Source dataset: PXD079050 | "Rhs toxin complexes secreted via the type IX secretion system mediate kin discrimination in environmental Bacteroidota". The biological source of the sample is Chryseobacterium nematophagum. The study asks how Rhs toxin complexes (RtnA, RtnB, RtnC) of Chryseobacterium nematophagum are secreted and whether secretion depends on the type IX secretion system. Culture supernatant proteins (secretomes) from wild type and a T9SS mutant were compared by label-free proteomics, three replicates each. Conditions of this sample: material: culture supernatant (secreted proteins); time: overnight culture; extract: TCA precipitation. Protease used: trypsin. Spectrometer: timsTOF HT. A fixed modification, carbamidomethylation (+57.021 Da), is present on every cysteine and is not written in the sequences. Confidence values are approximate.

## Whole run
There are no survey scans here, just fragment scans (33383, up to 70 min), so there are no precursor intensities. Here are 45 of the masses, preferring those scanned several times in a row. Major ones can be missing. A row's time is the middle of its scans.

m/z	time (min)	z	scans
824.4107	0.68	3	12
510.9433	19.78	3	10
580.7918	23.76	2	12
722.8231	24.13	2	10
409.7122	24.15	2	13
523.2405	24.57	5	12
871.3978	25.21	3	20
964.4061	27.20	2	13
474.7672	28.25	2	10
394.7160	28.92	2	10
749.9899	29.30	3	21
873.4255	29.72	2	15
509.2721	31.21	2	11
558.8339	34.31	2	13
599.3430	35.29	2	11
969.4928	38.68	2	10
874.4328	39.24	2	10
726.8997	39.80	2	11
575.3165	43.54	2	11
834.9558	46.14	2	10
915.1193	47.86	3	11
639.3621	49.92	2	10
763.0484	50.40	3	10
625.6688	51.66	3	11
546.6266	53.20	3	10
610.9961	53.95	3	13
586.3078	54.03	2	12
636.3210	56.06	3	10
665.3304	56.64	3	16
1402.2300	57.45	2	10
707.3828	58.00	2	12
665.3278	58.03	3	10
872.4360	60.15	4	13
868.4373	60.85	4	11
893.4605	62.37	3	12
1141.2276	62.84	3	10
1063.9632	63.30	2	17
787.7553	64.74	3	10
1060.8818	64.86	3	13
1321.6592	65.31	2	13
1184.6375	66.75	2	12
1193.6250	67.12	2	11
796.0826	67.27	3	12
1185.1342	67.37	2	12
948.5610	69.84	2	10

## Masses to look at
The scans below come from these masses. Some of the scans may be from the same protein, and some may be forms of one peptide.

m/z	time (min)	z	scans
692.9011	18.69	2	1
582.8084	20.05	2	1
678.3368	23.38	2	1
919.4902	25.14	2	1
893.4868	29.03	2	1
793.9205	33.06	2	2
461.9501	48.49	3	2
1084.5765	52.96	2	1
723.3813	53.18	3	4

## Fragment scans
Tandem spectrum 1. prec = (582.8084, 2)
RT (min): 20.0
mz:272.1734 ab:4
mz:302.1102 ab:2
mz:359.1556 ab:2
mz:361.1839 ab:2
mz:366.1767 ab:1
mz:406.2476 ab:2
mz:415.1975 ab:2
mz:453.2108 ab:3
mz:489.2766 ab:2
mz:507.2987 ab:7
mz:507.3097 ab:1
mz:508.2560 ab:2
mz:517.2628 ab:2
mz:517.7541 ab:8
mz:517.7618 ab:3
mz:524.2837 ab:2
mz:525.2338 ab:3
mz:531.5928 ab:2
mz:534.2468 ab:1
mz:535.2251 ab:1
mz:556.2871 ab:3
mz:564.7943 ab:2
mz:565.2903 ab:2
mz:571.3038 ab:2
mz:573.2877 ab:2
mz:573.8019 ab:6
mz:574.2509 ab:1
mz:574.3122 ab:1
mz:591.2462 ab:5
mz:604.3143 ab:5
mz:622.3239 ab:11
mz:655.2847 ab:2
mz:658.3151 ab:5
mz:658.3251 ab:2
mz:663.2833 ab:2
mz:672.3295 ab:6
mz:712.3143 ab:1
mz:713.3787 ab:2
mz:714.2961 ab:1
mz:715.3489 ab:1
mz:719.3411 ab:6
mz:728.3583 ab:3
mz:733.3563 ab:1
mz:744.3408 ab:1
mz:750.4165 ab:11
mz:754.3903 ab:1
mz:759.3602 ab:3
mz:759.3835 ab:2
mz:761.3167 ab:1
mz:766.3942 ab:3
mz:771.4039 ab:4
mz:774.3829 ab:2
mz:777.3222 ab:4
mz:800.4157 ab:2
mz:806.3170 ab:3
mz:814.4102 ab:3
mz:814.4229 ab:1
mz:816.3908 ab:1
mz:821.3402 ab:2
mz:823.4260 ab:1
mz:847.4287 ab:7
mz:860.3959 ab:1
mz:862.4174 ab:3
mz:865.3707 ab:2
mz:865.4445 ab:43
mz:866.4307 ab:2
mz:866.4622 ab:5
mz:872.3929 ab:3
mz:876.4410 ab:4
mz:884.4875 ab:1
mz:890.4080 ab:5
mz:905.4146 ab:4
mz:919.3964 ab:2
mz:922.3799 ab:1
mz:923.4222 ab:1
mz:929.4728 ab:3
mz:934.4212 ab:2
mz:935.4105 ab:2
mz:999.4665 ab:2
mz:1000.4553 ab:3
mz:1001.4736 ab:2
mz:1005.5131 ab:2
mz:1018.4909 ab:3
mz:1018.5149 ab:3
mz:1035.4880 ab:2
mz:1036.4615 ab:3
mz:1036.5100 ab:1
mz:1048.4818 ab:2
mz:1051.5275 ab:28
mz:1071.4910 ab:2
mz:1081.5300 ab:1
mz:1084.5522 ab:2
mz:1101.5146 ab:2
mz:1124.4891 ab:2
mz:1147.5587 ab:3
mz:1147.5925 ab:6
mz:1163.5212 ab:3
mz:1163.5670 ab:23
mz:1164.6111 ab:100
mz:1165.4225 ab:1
Putative peptide: LWDKDTMKK
Estimated confidence: 99%
Source protein: Phosphoribosylaminoimidazole-succinocarboxamide synthase (purC, A0A3M7TIC6)
Annotated peaks: 272.17 is a2; 359.16 is int. DKD; 406.25 is y3; 415.20 is b3; 507.30 is y4; 517.26 is y8-H2O++; 517.75 is y8-NH3++; 517.76 is y8-H2O++ isotope; 573.80 is p-H2O++; 604.31 is y5-H2O; 622.32 is y5; 658.32 is b5; 750.42 is y6; 759.36 is b6; 847.43 is y7-H2O; 862.42 is a7; 865.44 is y7; 872.39 is b7-H2O; 890.41 is b7; 1001.47 is b8-NH3; 1018.49 is b8; 1051.53 is y8; 1164.61 is p

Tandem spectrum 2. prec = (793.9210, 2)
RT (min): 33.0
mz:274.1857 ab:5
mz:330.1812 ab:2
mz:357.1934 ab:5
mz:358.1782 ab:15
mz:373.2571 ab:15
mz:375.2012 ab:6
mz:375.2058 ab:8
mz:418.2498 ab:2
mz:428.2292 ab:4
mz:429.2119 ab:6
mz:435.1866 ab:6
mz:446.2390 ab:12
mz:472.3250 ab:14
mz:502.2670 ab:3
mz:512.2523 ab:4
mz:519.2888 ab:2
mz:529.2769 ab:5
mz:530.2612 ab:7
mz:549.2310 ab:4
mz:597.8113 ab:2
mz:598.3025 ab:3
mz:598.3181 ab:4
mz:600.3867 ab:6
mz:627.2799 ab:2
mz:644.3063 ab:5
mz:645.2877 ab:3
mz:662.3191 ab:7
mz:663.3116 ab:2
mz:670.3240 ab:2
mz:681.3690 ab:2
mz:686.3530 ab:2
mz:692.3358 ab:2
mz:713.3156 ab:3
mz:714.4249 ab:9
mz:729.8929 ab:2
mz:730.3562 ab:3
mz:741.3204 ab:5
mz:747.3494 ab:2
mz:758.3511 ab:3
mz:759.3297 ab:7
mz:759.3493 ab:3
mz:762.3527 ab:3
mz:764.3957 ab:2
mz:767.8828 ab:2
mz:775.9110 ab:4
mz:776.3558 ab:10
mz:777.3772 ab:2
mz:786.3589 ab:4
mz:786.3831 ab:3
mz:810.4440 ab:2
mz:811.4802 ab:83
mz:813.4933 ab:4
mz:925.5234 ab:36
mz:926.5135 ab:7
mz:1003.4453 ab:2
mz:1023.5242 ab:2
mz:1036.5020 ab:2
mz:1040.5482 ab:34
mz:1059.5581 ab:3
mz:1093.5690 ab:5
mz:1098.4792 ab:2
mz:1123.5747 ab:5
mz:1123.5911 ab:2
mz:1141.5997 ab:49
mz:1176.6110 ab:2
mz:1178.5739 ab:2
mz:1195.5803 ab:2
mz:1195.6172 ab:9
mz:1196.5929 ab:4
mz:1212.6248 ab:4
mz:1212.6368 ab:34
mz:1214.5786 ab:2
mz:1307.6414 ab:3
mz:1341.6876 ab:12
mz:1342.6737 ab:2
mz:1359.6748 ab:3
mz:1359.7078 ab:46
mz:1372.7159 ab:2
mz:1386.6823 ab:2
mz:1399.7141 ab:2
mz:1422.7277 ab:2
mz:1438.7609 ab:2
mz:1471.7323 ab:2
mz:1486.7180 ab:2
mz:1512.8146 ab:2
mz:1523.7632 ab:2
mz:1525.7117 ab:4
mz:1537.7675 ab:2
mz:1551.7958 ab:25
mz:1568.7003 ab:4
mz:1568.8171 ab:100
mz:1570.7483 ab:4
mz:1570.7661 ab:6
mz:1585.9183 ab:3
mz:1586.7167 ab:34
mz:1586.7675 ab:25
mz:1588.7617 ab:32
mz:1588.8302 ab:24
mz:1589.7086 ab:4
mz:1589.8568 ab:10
Putative peptide: QVFATDNPNQVVVR
Estimated confidence: 99%
Source protein: Phosphoribosylaminoimidazole-succinocarboxamide synthase (purC, A0A3M7TIC6)
Annotated peaks: 274.19 is y2; 357.19 is b3-H2O; 358.18 is b3-NH3; 373.26 is y3; 375.20 is b3; 428.23 is b4-H2O; 429.21 is b4-NH3; 435.19 is int. FATD; 446.24 is b4; 472.33 is y4; 529.28 is b5-H2O; 530.26 is b5-NH3; 597.81 is y11-H2O++; 598.30 is y11-NH3++; 600.39 is y5; 644.31 is b6-H2O; 645.29 is b6-NH3; 662.32 is b6; 714.42 is y6; 729.89 is y13++; 758.35 is b7-H2O; 759.33 is b7-NH3; 776.36 is b7; 811.48 is y7; 925.52 is y8; 1023.52 is y9-NH3; 1040.55 is y9; 1098.48 is b10-NH3; 1123.59 is y10-H2O; 1141.60 is y10; 1195.62 is y11-NH3; 1196.59 is b11-H2O; 1212.64 is y11; 1214.58 is b11; 1341.69 is y12-H2O; 1342.67 is y12-NH3; 1359.71 is y12

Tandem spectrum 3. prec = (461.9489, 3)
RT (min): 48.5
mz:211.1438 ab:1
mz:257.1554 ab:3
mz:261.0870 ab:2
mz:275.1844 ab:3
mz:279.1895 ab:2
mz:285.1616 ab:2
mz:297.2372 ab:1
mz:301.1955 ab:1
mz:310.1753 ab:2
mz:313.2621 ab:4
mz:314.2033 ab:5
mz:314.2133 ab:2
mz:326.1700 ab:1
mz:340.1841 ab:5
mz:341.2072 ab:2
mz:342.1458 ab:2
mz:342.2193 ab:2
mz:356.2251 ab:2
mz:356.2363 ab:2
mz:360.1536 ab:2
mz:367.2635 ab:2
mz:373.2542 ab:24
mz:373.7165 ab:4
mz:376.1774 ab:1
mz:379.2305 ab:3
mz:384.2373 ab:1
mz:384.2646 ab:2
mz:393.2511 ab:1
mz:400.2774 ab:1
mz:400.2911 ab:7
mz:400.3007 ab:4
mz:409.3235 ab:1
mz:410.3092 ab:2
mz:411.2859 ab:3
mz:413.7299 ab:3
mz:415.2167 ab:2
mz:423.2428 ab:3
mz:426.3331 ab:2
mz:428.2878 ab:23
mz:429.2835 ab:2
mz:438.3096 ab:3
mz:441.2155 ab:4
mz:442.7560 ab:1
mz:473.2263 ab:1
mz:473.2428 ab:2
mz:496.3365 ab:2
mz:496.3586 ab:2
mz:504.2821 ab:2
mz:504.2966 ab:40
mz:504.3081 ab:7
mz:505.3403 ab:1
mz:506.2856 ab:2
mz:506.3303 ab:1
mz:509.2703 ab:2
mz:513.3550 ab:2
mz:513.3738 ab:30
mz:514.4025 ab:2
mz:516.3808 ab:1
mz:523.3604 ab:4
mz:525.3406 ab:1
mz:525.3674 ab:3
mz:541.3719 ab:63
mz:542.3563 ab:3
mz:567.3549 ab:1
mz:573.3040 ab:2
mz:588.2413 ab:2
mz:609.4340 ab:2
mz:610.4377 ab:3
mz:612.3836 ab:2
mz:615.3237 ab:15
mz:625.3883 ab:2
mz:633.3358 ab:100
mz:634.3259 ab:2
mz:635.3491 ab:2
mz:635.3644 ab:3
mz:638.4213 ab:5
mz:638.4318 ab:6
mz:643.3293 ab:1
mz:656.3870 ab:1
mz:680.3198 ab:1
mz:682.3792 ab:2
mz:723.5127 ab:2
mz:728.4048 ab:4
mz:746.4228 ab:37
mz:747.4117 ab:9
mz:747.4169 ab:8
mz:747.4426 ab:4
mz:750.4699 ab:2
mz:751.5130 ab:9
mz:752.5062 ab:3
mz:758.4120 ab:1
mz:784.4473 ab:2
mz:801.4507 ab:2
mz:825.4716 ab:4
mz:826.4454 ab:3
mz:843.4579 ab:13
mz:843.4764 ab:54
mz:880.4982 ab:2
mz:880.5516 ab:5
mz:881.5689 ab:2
Putative peptide: KVSIIPLEMVVR
Estimated confidence: 90%
Source protein: Phosphoribosylaminoimidazole-succinocarboxamide synthase (purC, A0A3M7TIC6)
Annotated peaks: 211.14 is b2-NH3; 340.18 is int. PLE; 356.23 is y3-NH3; 373.25 is y3; 373.72 is y6++; 400.29 is a4; 413.73 is y7-NH3++; 428.29 is b4; 473.24 is int. LEMV; 504.30 is y4; 513.37 is a5; 523.36 is b5-H2O; 541.37 is b5; 615.32 is y5-H2O; 633.34 is y5; 638.42 is b6; 723.51 is a7; 728.40 is y6-H2O; 746.42 is y6; 751.51 is b7; 825.47 is y7-H2O; 826.45 is y7-NH3; 843.48 is y7; 880.55 is b8

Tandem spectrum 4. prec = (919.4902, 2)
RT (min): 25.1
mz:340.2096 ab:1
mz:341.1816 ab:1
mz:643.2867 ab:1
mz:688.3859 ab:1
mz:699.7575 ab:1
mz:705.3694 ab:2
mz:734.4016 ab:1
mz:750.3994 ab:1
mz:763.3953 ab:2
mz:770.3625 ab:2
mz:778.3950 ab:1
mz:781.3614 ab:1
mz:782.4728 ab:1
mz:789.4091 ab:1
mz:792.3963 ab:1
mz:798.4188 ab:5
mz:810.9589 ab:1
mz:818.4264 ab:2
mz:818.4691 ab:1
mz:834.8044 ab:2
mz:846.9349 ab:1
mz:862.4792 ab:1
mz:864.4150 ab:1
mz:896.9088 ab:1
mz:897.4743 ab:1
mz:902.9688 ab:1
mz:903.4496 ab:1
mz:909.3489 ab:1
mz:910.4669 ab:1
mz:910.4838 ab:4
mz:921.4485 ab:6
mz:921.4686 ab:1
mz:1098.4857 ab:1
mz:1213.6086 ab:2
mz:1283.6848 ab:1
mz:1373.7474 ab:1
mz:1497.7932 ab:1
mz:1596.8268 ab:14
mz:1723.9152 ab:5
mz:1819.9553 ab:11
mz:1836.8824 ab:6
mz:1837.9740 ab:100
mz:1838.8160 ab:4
Putative peptide: NQIYVISEIFQNNQK
Estimated confidence: 40%
Alternatives: something else (60%)
Source protein: Uncharacterized protein (D1632_09690, A0A3M7LDE1), if the peptide is right
Annotated peaks: 778.40 is y6; 789.41 is y13-H2O++; 798.42 is y13++; 818.43 is b7; 910.47 is p-H2O++; 1723.92 is y14

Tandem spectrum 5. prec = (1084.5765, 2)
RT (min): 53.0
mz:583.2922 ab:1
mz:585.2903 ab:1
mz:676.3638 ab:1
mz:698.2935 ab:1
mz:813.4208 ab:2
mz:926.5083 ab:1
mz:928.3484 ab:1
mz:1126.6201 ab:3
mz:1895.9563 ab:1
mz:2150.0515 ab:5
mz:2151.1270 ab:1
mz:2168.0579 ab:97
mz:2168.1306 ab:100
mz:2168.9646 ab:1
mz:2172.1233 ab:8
Putative peptide: LGVEEGIKSPVTIFDICYK
Estimated confidence: 60%
Alternatives: something else (40%)
Source protein: Phosphoribosylaminoimidazole-succinocarboxamide synthase (purC, A0A3M7TIC6), if the peptide is right
Annotated peaks: 583.29 is y4; 585.29 is b6; 2168.13 is p

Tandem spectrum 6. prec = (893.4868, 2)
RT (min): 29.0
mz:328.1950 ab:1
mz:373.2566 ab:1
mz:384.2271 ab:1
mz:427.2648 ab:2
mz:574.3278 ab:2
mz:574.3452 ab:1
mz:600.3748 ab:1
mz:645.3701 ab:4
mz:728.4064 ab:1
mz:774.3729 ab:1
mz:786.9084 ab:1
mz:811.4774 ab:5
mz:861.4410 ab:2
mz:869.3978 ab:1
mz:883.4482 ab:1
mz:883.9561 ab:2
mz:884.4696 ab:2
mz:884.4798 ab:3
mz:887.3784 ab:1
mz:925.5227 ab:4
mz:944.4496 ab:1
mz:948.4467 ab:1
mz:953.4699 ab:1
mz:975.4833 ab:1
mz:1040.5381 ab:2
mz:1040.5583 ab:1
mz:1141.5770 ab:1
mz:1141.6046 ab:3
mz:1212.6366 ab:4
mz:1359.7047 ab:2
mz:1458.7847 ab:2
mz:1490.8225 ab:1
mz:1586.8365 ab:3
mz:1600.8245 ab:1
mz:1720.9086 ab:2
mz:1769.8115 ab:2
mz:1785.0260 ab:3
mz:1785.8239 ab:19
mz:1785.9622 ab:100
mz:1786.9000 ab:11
Compared with scan 2, this peptide measures about 199.13 Da heavier. The peaks in common include scan 2's y3, y5, y7, y8, y9, y10, y11 and y12. Shifted by that mass: scan 2's b3 to 574.33 (b5 here), b4 to 645.37 (b6 here), b6 to 861.44 (b8 here), b7 to 975.48 (b9 here).
Putative peptide: AKQVFATDNPNQVVVR
Estimated confidence: 99%
Source protein: Phosphoribosylaminoimidazole-succinocarboxamide synthase (purC, A0A3M7TIC6)
Annotated peaks: 328.20 is b3; 373.26 is y3; 427.26 is b4; 574.33 is b5; 600.37 is y5; 645.37 is b6; 728.41 is b7-H2O; 811.48 is y7; 861.44 is b8; 884.48 is p-H2O++; 925.52 is y8; 975.48 is b9; 1040.56 is y9; 1141.60 is y10; 1212.64 is y11; 1359.70 is y12; 1458.78 is y13; 1586.84 is y14; 1785.96 is p

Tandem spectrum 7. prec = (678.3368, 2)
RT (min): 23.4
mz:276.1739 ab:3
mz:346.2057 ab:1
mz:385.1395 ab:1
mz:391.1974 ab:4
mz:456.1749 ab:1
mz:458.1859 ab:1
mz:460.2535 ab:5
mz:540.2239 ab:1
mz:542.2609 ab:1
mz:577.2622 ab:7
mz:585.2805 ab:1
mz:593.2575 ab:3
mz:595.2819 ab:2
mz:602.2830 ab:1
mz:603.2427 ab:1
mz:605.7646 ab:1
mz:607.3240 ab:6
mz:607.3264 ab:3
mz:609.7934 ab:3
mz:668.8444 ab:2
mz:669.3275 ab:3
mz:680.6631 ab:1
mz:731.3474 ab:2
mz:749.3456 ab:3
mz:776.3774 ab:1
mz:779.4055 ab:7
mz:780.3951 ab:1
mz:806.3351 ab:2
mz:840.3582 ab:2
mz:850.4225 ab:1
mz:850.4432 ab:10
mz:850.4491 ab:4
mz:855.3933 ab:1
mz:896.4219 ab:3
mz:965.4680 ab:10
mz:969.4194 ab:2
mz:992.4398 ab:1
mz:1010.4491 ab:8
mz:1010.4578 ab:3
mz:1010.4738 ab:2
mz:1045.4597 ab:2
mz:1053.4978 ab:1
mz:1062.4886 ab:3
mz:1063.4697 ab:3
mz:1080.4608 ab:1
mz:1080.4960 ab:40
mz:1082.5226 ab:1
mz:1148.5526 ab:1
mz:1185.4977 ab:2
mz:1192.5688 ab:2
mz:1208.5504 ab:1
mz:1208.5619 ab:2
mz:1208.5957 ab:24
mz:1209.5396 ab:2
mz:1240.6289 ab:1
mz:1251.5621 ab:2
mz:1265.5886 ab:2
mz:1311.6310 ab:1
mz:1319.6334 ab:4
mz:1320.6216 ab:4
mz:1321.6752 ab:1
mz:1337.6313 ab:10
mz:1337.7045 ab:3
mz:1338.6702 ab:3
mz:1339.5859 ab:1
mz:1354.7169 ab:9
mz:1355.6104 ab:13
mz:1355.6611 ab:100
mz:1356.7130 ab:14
Putative peptide: FKDDATAFNAQK
Estimated confidence: 99%
Source protein: Phosphoribosylaminoimidazole-succinocarboxamide synthase (purC, A0A3M7TIC6)
Annotated peaks: 276.17 is b2; 346.21 is y3; 391.20 is b3; 460.25 is y4; 577.26 is b5; 607.32 is y5; 669.33 is p-H2O++; 749.35 is b7; 779.41 is y7; 850.44 is y8; 896.42 is b8; 965.47 is y9; 992.44 is b9-H2O; 1010.46 is b9; 1062.49 is y10-H2O; 1080.50 is y10; 1208.60 is y11; 1209.54 is b11; 1355.66 is p

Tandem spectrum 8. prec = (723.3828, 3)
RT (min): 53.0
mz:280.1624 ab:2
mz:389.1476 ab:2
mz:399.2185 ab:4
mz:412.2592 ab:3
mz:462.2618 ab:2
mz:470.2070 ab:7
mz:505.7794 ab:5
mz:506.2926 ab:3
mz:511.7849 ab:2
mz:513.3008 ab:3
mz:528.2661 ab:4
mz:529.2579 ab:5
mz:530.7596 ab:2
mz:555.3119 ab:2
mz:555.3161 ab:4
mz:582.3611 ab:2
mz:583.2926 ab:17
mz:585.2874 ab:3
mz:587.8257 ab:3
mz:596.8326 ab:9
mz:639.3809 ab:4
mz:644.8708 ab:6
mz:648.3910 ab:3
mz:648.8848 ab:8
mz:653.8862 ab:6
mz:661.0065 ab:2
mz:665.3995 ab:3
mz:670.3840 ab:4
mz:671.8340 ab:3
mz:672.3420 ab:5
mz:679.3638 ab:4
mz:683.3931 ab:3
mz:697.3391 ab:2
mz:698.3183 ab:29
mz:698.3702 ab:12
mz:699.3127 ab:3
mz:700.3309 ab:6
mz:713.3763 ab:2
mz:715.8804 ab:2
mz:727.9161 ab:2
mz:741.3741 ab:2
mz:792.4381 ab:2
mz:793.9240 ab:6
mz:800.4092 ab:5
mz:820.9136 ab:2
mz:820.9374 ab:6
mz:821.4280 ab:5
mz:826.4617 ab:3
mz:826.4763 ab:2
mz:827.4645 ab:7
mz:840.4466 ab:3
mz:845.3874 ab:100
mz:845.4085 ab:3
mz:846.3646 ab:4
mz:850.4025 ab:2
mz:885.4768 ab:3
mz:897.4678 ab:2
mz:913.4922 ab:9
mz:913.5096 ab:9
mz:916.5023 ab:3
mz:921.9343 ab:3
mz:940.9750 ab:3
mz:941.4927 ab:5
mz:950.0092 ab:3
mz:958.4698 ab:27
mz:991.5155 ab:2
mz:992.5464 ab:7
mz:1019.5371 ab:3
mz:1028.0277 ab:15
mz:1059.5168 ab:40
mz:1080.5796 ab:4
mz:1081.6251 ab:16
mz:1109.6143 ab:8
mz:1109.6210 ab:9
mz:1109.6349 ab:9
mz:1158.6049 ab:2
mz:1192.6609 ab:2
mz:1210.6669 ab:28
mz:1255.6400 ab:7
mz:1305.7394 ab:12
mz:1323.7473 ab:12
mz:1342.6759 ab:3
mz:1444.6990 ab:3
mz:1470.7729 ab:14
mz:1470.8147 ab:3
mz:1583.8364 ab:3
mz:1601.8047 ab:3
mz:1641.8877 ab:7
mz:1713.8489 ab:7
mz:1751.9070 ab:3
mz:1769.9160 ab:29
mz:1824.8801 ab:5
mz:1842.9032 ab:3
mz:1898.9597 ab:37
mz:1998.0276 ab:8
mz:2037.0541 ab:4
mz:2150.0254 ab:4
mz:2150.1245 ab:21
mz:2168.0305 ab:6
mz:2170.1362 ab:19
Putative peptide: LGVEEGIKSPVTIFDICYK
Estimated confidence: 99%
Source protein: Phosphoribosylaminoimidazole-succinocarboxamide synthase (purC, A0A3M7TIC6)
Annotated peaks: 389.15 is int. DIC; 399.22 is b4; 470.21 is y3; 505.78 is b10++; 528.27 is b5; 555.31 is b11++; 583.29 is y4; 585.29 is b6; 596.83 is b12-H2O++; 671.83 is y11++; 672.34 is y11++ isotope; 698.32 is y5; 698.37 is b7; 792.44 is y13++; 820.94 is y14++; 826.46 is b8; 845.39 is y6; 913.49 is b9; 940.98 is y16-H2O++; 958.47 is y7; 992.55 is b10-H2O; 1028.03 is y18++; 1059.52 is y8; 1081.63 is a11; 1109.62 is b11; 1192.66 is b12-H2O; 1210.67 is b12; 1255.64 is y10; 1305.74 is b13-H2O; 1323.75 is b13; 1342.68 is y11; 1470.77 is y12; 1470.81 is b14; 1583.84 is y13; 1751.91 is y15-H2O; 1769.92 is y15; 1898.96 is y16; 1998.03 is y17; 2037.05 is y18-H2O

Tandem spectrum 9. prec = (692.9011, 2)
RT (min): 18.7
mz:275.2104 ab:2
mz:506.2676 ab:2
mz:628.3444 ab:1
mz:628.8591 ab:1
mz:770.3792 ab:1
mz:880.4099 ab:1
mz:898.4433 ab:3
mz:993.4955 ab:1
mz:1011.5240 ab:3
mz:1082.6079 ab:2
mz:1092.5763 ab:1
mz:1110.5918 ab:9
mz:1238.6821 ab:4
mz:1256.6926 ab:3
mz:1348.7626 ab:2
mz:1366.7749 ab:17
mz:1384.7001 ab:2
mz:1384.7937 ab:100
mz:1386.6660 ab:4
Putative peptide: QLNEREQLVKK
Estimated confidence: 99%
Source protein: Phosphoribosylaminoimidazole-succinocarboxamide synthase (purC, A0A3M7TIC6)
Annotated peaks: 275.21 is y2; 506.27 is b8++; 628.86 is y10++; 770.38 is b6; 880.41 is b7-H2O; 898.44 is b7; 993.50 is b8-H2O; 1011.52 is b8; 1092.58 is b9-H2O; 1110.59 is b9; 1238.68 is b10; 1384.79 is p

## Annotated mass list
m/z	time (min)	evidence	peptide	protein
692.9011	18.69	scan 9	QLNEREQLVKK	purC
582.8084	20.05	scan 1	LWDKDTMKK	purC
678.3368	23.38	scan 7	FKDDATAFNAQK	purC
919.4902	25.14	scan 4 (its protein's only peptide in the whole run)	NQIYVISEIFQNNQK (only a guess)	Uncharacterized protein (A0A3M7LDE1), if the peptide is right (rests on one peptide)
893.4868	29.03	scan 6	AKQVFATDNPNQVVVR	purC
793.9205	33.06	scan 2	QVFATDNPNQVVVR	purC
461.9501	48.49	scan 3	KVSIIPLEMVVR	purC
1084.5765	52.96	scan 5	LGVEEGIKSPVTIFDICYK (uncertain)	purC, if the peptide is right
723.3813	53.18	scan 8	LGVEEGIKSPVTIFDICYK	purC

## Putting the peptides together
- Scans 1, 2, 3, 6, 7, 8 and 9: 7 peptides of Phosphoribosylaminoimidazole-succinocarboxamide synthase (purC, A0A3M7TIC6). These scans cover residues 12-39, 73-94, 105-123 and 201-209 of its 239 residues. Scan 5 may belong here too.